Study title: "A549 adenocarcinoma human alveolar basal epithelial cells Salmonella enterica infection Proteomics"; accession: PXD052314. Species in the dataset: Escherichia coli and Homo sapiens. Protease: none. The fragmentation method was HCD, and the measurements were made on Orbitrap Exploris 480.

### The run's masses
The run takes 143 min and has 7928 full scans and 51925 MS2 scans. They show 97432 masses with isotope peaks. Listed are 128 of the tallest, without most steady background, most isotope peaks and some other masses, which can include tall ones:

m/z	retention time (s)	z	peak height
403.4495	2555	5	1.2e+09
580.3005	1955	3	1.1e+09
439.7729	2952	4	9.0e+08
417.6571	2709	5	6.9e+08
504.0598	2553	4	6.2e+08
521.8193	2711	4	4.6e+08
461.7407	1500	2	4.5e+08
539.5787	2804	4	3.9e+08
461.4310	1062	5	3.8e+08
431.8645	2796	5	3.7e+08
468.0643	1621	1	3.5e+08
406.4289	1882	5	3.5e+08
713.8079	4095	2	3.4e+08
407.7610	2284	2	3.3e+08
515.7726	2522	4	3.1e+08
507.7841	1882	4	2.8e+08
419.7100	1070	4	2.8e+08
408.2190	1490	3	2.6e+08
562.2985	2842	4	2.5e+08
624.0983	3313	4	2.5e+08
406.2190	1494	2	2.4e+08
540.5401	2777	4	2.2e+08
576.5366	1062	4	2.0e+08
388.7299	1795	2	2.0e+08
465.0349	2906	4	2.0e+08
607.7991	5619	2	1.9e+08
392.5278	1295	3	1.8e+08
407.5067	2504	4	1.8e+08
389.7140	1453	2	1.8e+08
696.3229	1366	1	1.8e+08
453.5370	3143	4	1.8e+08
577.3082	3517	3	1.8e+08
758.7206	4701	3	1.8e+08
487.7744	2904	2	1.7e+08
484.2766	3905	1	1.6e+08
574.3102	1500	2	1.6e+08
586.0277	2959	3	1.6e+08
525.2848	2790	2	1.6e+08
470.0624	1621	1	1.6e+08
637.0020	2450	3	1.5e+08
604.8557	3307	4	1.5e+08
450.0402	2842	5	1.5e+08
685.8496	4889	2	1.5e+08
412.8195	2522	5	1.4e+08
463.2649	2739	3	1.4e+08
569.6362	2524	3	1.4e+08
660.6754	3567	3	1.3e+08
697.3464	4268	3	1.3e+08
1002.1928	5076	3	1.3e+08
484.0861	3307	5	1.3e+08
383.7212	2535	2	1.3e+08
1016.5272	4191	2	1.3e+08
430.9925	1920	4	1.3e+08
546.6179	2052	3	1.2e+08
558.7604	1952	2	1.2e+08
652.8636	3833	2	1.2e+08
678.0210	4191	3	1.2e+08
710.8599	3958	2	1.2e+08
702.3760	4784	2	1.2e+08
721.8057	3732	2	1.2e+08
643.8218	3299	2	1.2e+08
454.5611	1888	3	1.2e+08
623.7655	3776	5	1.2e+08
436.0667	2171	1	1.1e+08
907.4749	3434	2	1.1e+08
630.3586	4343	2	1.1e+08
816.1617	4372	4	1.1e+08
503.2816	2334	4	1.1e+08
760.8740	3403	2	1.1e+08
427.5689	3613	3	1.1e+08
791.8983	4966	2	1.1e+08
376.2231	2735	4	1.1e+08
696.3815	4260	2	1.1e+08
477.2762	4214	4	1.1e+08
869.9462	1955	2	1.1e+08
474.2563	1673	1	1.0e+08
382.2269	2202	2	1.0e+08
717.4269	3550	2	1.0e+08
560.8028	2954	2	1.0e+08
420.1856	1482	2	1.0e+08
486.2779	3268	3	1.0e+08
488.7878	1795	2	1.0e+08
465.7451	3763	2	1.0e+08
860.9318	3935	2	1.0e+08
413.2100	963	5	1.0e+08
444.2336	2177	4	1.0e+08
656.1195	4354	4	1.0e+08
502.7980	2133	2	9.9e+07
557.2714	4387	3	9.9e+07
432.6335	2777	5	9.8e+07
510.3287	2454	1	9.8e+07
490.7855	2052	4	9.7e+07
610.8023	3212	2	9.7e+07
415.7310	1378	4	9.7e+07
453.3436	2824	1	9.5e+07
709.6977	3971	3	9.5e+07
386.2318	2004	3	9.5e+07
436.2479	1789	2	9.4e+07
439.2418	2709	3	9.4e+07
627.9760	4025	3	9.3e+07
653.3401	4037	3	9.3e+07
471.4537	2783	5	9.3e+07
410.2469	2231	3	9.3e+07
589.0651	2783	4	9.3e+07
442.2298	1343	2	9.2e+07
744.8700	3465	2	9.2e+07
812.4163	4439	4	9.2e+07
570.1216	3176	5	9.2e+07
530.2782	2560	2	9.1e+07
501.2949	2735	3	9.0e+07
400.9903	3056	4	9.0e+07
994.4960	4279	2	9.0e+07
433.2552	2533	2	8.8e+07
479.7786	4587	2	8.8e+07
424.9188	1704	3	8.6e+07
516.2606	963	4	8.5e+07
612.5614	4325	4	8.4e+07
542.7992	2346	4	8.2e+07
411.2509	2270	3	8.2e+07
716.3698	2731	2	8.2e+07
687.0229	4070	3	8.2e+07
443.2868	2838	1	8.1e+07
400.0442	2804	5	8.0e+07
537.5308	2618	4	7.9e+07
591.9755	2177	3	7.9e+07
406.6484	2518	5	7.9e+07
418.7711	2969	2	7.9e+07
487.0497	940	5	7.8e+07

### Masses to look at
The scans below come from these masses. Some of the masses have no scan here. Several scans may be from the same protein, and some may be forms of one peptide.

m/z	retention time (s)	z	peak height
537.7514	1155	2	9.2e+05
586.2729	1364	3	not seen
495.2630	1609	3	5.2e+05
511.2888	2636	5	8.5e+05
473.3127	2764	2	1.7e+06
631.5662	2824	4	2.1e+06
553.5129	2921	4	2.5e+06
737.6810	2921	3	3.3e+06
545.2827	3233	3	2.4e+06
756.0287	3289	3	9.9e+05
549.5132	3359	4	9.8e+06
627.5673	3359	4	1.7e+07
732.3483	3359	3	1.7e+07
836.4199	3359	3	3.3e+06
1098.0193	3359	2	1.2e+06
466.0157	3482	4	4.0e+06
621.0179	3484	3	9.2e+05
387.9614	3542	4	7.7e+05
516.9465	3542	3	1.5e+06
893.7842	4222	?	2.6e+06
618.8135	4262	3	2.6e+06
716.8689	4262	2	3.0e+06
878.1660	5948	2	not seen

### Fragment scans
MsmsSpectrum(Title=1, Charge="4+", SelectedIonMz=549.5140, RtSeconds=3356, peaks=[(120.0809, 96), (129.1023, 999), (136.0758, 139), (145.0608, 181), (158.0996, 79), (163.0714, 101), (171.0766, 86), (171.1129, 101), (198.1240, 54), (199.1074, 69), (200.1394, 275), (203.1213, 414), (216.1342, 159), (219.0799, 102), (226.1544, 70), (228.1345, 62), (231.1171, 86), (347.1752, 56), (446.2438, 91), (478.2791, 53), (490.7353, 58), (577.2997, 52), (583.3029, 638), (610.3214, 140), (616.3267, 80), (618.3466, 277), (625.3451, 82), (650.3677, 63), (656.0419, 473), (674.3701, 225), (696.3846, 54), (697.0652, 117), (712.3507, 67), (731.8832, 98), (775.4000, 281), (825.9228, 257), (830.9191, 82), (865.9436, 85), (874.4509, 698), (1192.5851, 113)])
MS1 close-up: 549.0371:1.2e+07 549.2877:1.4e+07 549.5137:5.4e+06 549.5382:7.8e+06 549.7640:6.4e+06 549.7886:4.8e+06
Ions assigned: 163.07 y2, 1192.59 b10, 145.06 y2-H2O, 219.08 a2, 136.08 Y immonium
Putative peptide: DMGHLKYYLAPKIEDEEGS
Conf.: tentative, 60%
From: Proliferating cell nuclear antigen (PCNA, P12004), if the peptide is right
Another precursor seems to contribute: SKMVPTSDKGRFYAFGRVF (4+), giving 216.13 b2, 347.18 b3, 446.24 b4, 478.28 y4, 625.35 y5, 696.38 y6

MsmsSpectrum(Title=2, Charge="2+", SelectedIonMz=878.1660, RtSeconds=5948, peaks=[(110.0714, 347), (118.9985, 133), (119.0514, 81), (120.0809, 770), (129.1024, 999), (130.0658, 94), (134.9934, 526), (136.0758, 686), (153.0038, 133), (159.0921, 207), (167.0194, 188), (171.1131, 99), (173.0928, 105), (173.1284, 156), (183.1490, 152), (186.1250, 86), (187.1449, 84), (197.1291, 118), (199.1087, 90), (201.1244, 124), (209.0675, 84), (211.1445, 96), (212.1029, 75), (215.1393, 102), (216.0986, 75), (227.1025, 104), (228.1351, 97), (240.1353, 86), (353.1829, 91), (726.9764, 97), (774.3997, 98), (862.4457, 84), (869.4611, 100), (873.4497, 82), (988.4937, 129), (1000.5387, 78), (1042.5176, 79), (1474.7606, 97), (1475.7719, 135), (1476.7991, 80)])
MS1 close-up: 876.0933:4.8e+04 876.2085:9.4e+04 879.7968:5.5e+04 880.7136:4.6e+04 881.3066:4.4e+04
Ions assigned: no ion series assigned
Putative peptide: not identified

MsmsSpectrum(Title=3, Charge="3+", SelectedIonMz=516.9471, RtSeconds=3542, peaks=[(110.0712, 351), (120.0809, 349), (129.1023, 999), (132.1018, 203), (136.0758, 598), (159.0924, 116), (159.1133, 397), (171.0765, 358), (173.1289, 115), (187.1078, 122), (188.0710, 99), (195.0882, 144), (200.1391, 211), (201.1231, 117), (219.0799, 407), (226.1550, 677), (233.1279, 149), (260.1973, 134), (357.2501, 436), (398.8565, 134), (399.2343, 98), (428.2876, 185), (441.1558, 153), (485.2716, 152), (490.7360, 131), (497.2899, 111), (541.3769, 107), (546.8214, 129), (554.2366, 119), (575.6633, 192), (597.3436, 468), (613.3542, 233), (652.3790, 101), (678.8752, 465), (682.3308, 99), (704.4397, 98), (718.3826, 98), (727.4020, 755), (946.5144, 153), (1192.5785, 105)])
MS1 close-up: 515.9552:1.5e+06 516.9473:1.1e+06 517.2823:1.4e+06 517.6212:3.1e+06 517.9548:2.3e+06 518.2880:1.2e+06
Ions assigned: 132.10 y1, 260.20 y2, 357.25 y3, 428.29 y4, 541.38 y5, 704.44 y6, 441.16 b4, 554.24 b5, 682.33 b6, 1192.58 b10, 219.08 a2, 110.07 H immonium, 136.08 Y immonium
Putative peptide: DMGHLKYYLAPKI
Conf.: firm, 99%
From: Proliferating cell nuclear antigen (PCNA, P12004)

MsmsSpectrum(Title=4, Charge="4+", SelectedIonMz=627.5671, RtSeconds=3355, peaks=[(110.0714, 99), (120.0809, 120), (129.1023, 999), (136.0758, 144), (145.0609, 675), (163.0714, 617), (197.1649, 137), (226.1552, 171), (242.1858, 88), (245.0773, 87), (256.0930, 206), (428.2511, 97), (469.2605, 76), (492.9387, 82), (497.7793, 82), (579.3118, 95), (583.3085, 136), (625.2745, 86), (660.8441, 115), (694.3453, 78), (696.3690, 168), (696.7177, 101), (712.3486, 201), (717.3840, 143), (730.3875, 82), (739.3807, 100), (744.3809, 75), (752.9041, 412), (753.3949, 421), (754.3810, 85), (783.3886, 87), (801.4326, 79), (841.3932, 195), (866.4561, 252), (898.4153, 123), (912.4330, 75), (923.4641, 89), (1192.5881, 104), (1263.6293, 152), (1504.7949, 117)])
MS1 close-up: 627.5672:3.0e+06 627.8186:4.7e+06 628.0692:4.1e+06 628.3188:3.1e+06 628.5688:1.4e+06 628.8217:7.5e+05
Ions assigned: 163.07 y2, 242.19 b2, 428.25 b4, 866.46 b8, 497.78 b9++, 579.31 b10++, 660.84 b11++, 717.38 b12++, 1504.79 b13, 752.90 b13++, 801.43 b14++, 696.37 b18+++, 739.38 b19+++, 145.06 y2-H2O, 226.16 internal-PK, 245.08 internal-ED, 583.31 internal-PKIED, 712.35 internal-PKIEDE, 110.07 H immonium, 136.08 Y immonium
Putative peptide: KIADMGHLKYYLAPKIEDEEGS
Conf.: firm, 99%
From: Proliferating cell nuclear antigen (PCNA, P12004)

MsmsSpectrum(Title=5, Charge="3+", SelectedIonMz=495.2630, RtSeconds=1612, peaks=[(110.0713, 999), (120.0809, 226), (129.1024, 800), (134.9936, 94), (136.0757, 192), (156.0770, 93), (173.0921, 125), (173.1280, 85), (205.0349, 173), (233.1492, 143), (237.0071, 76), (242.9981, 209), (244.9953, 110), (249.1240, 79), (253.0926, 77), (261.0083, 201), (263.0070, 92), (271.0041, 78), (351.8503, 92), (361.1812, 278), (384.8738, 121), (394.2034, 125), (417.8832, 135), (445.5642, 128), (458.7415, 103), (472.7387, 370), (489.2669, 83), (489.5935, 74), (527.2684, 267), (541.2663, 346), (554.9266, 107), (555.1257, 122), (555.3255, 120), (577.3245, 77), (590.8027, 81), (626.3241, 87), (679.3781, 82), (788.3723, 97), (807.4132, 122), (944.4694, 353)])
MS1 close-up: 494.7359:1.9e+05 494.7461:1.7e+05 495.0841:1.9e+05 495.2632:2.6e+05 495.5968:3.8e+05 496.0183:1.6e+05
Ions assigned: 233.15 y2, 253.09 b2, 807.41 b7, 944.47 b8, 472.74 b8++, 541.27 b9++, 590.80 b10++, 626.32 b11++, 489.27 prec-H2O+++, 489.59 prec-NH3+++, 110.07 H immonium
Putative peptide: HDVRVAEHHVATL
Conf.: firm, 99%
From: Cell division cycle protein 20 homolog (CDC20, Q12834)

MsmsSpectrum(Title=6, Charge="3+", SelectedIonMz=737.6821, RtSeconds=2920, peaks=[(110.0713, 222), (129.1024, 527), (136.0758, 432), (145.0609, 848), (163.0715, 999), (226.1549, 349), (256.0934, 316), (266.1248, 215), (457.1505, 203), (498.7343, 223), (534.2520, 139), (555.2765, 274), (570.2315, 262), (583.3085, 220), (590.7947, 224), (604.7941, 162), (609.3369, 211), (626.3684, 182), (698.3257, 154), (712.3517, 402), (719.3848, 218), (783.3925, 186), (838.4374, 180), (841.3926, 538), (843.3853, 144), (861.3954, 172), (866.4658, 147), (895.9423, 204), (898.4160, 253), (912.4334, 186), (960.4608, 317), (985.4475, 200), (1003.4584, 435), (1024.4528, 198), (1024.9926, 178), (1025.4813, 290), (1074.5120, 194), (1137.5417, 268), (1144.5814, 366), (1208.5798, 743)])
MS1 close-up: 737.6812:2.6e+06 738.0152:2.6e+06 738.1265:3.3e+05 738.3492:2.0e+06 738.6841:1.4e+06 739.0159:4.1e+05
Against scan 4, this peptide measures about 296.21 Da lighter. The peaks in common include that scan's y2. Shifted by that mass, divided by the ion's charge: scan 4's b8 to 570.23 (b5 here), b13 to 1208.58 (b10 here), b13++ to 604.79 (b10++ here).
Ions assigned: 163.07 y2, 1003.46 y9, 1074.51 y10, 457.15 b4, 570.23 b5, 698.33 b6, 861.40 b7, 1024.45 b8, 1137.54 b9, 1208.58 b10, 604.79 b10++, 838.44 b14++, 895.94 b15++, 960.46 b16++, 1024.99 b17++, 145.06 y2-H2O, 985.45 y9-H2O, 256.09 b3-CH4SO, 843.39 b7-H2O, 1144.58 b10-CH4SO, 226.15 internal-PK, 583.31 internal-PKIED, 712.35 internal-PKIEDE, 110.07 H immonium, 136.08 Y immonium
Putative peptide: DM[+15.9949]GHLKYYLAPKIEDEEGS
Conf.: firm, 99%
From: Proliferating cell nuclear antigen (PCNA, P12004)

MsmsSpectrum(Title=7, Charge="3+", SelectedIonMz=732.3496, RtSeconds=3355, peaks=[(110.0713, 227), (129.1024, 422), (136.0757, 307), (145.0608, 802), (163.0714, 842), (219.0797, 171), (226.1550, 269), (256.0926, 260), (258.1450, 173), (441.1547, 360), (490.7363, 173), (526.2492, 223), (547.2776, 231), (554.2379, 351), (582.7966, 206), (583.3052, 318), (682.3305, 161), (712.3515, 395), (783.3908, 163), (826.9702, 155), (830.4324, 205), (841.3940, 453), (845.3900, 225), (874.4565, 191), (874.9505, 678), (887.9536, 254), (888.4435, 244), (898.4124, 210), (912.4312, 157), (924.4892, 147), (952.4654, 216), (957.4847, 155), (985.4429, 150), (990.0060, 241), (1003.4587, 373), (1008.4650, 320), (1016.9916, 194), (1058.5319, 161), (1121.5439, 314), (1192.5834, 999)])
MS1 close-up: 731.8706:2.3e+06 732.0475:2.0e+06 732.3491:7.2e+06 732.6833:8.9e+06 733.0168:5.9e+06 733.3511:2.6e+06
Against scan 6, this peptide measures about 16.00 Da lighter. Shared peaks include scan 6's y2 and y9. Shifted by that mass: that scan's b4 to 441.15, b5 to 554.24, b6 to 682.33, b7 to 845.39, b8 to 1008.47.
Ions assigned: 163.07 y2, 1003.46 y9, 441.15 b4, 554.24 b5, 682.33 b6, 845.39 b7, 1008.47 b8, 1121.54 b9, 1192.58 b10, 830.43 b14++, 887.95 b15++, 952.47 b16++, 1016.99 b17++, 145.06 y2-H2O, 985.44 y9-H2O, 219.08 a2, 226.16 internal-PK, 583.31 internal-PKIED, 712.35 internal-PKIEDE, 110.07 H immonium, 136.08 Y immonium
Putative peptide: DMGHLKYYLAPKIEDEEGS
Conf.: firm, 99%
From: Proliferating cell nuclear antigen (PCNA, P12004)

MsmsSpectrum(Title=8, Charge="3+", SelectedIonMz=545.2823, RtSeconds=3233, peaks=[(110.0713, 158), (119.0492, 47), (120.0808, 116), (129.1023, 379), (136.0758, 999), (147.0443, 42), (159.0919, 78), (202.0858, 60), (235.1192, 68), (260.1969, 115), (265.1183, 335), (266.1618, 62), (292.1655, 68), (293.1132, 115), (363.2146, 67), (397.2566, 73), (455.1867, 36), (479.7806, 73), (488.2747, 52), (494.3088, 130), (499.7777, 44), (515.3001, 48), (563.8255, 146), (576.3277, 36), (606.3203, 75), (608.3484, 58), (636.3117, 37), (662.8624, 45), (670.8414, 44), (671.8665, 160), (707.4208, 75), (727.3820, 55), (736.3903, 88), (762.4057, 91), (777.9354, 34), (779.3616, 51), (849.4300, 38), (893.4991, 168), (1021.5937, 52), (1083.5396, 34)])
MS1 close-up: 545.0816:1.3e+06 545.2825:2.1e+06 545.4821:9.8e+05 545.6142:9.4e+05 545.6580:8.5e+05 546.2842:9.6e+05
Ions assigned: 606.32 y6, 266.16 b2, 363.21 b3, 110.07 H immonium, 120.08 F immonium
Putative peptide: KHPNFAFSVSSVNSL
Conf.: tentative, 60%
From: Interleukin-23 receptor (IL23R, Q5VWK5), if the peptide is right

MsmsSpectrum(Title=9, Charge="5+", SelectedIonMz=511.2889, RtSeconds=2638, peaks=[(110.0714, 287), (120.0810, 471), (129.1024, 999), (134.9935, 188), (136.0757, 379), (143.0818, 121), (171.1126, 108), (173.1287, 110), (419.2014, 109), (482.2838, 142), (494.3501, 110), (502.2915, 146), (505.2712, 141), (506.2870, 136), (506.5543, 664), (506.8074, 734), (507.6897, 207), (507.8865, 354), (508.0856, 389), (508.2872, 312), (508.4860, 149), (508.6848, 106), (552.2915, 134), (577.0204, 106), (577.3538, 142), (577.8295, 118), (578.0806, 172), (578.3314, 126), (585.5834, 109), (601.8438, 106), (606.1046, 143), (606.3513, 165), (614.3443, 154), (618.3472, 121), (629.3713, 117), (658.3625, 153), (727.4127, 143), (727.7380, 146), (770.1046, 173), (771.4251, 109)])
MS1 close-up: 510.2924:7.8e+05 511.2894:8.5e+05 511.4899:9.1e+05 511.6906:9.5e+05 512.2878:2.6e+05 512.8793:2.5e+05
Ions assigned: no ion series assigned
Putative peptide: unknown

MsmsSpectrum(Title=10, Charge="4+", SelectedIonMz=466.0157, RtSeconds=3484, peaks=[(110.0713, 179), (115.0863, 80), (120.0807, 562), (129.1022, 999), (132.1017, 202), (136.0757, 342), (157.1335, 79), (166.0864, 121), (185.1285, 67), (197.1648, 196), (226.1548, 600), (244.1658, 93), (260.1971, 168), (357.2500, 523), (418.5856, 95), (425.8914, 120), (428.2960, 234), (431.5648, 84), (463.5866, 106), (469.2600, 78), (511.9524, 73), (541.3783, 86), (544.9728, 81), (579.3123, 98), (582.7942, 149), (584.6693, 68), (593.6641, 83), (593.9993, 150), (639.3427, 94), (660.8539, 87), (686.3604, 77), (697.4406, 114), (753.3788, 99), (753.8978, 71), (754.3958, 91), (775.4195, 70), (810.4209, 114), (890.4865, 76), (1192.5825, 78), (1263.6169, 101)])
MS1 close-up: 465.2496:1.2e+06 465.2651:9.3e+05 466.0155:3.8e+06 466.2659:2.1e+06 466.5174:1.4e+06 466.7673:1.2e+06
Relative to scan 3, this peptide measures about 312.21 Da heavier. The peaks in common include that scan's y1, y2, y3 and y5. Shifted by that mass: that scan's b4 to 753.38 (b7 here).
Ions assigned: 132.10 y1, 260.20 y2, 357.25 y3, 541.38 y5, 810.42 y14++, 753.38 b7, 579.31 b10++, 660.85 b11++, 110.07 H immonium, 136.08 Y immonium
Putative peptide: KIADMGHLKYYLAPKI
Conf.: good, 90%
From: Proliferating cell nuclear antigen (PCNA, P12004)

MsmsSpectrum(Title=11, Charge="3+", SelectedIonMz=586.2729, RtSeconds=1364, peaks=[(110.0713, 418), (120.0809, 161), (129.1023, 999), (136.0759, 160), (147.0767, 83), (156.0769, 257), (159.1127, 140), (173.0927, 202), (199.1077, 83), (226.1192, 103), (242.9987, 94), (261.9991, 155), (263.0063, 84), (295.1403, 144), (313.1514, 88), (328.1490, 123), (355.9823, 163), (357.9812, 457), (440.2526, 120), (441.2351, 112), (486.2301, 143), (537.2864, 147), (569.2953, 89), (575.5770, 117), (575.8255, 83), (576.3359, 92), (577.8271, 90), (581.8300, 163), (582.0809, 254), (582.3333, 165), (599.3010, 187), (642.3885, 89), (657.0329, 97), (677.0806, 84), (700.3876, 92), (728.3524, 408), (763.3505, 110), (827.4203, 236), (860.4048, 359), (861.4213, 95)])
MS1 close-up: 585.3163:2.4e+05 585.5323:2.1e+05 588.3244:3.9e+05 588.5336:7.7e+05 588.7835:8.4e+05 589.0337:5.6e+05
Ions assigned: 156.08 y1, 486.23 y4, 728.35 y6, 827.42 y7, 313.15 b3-NH3, 110.07 H immonium
Putative peptide: SNKDGGNQEVEIARCH
Conf.: good, 90%
From: cAMP-dependent protein kinase type II-alpha regulatory subunit (PRKAR2A, P13861)

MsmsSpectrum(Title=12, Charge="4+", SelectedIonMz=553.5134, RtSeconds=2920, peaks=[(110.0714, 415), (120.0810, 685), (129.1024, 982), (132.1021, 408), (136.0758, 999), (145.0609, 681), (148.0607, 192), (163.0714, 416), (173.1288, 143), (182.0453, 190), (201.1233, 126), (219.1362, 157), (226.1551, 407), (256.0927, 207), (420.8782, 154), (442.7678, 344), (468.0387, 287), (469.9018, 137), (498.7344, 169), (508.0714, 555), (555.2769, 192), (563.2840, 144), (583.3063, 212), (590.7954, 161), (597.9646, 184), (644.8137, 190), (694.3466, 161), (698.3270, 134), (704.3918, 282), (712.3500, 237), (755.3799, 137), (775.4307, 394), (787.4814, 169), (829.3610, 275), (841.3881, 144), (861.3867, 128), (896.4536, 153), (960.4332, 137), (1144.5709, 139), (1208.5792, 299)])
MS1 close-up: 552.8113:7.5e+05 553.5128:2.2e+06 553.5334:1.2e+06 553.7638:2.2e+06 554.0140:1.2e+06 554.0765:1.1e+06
The same neutral mass as scan 6, at another charge and at about the same time. The peaks in common include that scan's b6, b7, b10 and y2.
Ions assigned: 163.07 y2, 698.33 b6, 861.39 b7, 1208.58 b10, 145.06 y2-H2O, 256.09 b3-CH4SO, 1144.57 b10-CH4SO, 644.81 b11-NH3++, 583.31 internal-PKIED, 712.35 internal-PKIEDE, 110.07 H immonium, 136.08 Y immonium
Putative peptide: DM[+15.9949]GHLKYYLAPKIEDEEGS
Conf.: tentative, 60%
From: Proliferating cell nuclear antigen (PCNA, P12004), if the peptide is right

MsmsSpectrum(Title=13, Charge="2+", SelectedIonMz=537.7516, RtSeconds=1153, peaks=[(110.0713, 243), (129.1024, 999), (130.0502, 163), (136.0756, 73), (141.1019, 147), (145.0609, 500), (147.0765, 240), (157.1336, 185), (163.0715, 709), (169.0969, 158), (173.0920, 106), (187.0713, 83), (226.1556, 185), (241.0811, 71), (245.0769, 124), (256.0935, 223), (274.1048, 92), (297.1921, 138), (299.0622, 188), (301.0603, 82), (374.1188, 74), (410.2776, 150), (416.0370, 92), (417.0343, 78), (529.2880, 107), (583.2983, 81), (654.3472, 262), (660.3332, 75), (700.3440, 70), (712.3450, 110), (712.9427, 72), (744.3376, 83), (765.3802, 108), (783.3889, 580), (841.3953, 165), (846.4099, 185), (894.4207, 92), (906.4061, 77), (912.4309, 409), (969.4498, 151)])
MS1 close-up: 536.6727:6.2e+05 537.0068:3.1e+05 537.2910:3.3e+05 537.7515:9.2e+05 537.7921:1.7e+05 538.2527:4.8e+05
Ions assigned: 163.07 y2, 906.41 y8, 169.10 b2, 297.19 b3, 410.28 b4, 654.35 b6, 783.39 b7, 912.43 b8, 969.45 b9, 145.06 y2-H2O, 274.10 y3-H2O, 765.38 b7-H2O, 894.42 b8-H2O, 141.10 a2, 187.07 internal-EG, 226.16 internal-PK, 245.08 internal-ED, 374.12 internal-EDE
Putative peptide: APKIEDEEGS
Conf.: firm, 99%
From: Proliferating cell nuclear antigen (PCNA, P12004)

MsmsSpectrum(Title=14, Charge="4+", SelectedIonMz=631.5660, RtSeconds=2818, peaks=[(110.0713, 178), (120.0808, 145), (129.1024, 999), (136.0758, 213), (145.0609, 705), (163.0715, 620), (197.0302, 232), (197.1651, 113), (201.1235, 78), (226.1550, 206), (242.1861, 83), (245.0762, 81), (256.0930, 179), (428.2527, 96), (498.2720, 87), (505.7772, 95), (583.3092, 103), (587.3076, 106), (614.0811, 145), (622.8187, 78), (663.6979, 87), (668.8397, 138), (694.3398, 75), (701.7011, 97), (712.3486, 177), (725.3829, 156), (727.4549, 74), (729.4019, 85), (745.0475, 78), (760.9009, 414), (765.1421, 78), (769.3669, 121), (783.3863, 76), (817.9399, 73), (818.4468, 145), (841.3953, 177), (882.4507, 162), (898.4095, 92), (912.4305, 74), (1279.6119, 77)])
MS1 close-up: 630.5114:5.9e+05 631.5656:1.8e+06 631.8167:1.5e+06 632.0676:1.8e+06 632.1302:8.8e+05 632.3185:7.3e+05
Against scan 4, the neutral mass is about 16.00 Da heavier. Shared peaks include scan 4's b2, b4 and y2. Shifted by that mass, divided by the ion's charge: scan 4's b8 to 882.45, b9++ to 505.78, b10++ to 587.31, b11++ to 668.84, b12++ to 725.38.
Ions assigned: 163.07 y2, 242.19 b2, 428.25 b4, 769.37 b7, 882.45 b8, 505.78 b9++, 587.31 b10++, 668.84 b11++, 725.38 b12++, 760.90 b13++, 701.70 b18+++, 145.06 y2-H2O, 818.45 b8-CH4SO, 226.16 internal-PK, 245.08 internal-ED, 583.31 internal-PKIED, 712.35 internal-PKIEDE, 110.07 H immonium, 136.08 Y immonium
Putative peptide: KIADM[+15.9949]GHLKYYLAPKIEDEEGS
Conf.: firm, 99%
From: Proliferating cell nuclear antigen (PCNA, P12004)

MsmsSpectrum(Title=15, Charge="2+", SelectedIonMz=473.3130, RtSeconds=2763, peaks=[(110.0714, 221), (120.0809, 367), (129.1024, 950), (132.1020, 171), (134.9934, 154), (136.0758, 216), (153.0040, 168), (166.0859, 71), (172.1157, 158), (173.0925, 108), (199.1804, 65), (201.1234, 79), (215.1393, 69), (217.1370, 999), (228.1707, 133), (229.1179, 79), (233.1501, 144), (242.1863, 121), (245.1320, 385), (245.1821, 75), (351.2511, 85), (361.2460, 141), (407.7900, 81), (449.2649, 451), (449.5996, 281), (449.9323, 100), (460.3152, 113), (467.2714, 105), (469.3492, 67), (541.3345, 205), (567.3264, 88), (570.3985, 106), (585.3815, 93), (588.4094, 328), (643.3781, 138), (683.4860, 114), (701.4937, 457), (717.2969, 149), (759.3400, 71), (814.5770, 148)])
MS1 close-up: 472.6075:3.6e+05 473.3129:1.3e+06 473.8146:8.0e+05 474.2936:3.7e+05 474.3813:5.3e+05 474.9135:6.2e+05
Ions assigned: 132.10 y1, 233.15 y2, 361.25 y3, 460.32 y4, 588.41 y5, 701.49 y6, 351.25 y6++, 814.58 y7, 407.79 y7++, 245.13 b2, 585.38 b5, 215.14 y2-H2O, 570.40 y5-H2O, 683.49 y6-H2O, 217.14 a2, 228.17 internal-KV, 242.19 internal-IK, 469.35 internal-IKVK
Putative peptide: MLIKVKTL
Conf.: firm, 99%
From: Ubiquitin-like protein NEDD8 (NEDD8, Q15843)

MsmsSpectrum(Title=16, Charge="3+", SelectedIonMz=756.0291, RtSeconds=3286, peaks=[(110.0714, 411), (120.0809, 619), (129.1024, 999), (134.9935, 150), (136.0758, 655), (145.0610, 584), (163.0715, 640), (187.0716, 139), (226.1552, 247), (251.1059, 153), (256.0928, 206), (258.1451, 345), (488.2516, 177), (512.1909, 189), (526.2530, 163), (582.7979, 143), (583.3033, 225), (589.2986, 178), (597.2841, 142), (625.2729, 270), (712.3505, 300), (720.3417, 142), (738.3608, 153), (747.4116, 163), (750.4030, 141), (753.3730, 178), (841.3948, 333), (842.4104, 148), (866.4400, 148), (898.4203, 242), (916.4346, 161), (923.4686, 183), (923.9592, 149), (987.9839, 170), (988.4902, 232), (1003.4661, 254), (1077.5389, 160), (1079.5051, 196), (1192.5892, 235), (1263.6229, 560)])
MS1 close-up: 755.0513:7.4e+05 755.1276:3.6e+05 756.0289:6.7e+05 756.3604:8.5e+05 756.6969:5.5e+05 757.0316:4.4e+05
Relative to scan 7, this peptide measures about 71.04 Da heavier. Shared peaks include scan 7's y2 and y9. Shifted by that mass: that scan's b4 to 512.19 (b5 here), b5 to 625.27 (b6 here), b6 to 753.37 (b7 here), b7 to 916.43 (b8 here), b8 to 1079.51 (b9 here).
Ions assigned: 163.07 y2, 1003.47 y9, 187.07 b2, 512.19 b5, 625.27 b6, 753.37 b7, 916.43 b8, 1079.51 b9, 1192.59 b10, 1263.62 b11, 923.47 b16++, 987.98 b17++, 145.06 y2-H2O, 898.42 b8-H2O, 597.28 a6, 226.16 internal-PK, 712.35 internal-PKIEDE, 110.07 H immonium, 136.08 Y immonium, 988.49 b17++ isotope
Putative peptide: ADMGHLKYYLAPKIEDEEGS
Conf.: firm, 99%
From: Proliferating cell nuclear antigen (PCNA, P12004)

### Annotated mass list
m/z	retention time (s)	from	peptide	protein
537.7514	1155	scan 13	APKIEDEEGS	PCNA
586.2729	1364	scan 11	SNKDGGNQEVEIARCH	PRKAR2A
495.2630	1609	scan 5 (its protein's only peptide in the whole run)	HDVRVAEHHVATL	CDC20 (rests on one peptide)
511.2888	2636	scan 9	no label	-
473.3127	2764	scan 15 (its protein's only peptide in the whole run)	MLIKVKTL	NEDD8 (rests on one peptide)
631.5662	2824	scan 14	KIADM[+15.9949]GHLKYYLAPKIEDEEGS	PCNA
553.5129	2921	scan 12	DM[+15.9949]GHLKYYLAPKIEDEEGS (uncertain)	PCNA, if the peptide is right
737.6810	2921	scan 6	DM[+15.9949]GHLKYYLAPKIEDEEGS	PCNA
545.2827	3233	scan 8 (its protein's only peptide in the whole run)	KHPNFAFSVSSVNSL (uncertain)	IL23R, if the peptide is right (rests on one peptide)
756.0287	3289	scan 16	ADMGHLKYYLAPKIEDEEGS	PCNA
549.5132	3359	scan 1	DMGHLKYYLAPKIEDEEGS (uncertain)	PCNA, if the peptide is right
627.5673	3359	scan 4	KIADMGHLKYYLAPKIEDEEGS	PCNA
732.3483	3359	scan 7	DMGHLKYYLAPKIEDEEGS	PCNA
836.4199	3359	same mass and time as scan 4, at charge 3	KIADMGHLKYYLAPKIEDEEGS	PCNA
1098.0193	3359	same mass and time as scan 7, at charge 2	DMGHLKYYLAPKIEDEEGS	PCNA
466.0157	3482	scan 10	KIADMGHLKYYLAPKI	PCNA
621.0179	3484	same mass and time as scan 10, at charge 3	KIADMGHLKYYLAPKI	PCNA
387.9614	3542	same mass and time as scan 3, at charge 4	DMGHLKYYLAPKI	PCNA
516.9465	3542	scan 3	DMGHLKYYLAPKI	PCNA
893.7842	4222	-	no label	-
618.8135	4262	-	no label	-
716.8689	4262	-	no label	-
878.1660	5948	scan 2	no label	-

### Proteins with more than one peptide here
- Scans 3, 4, 6, 7, 10, 13, 14 and 16: 6 peptides of Proliferating cell nuclear antigen (PCNA, P12004). These scans cover residues 240-261 of its 261 residues. Scans 1 and 12 may belong here too.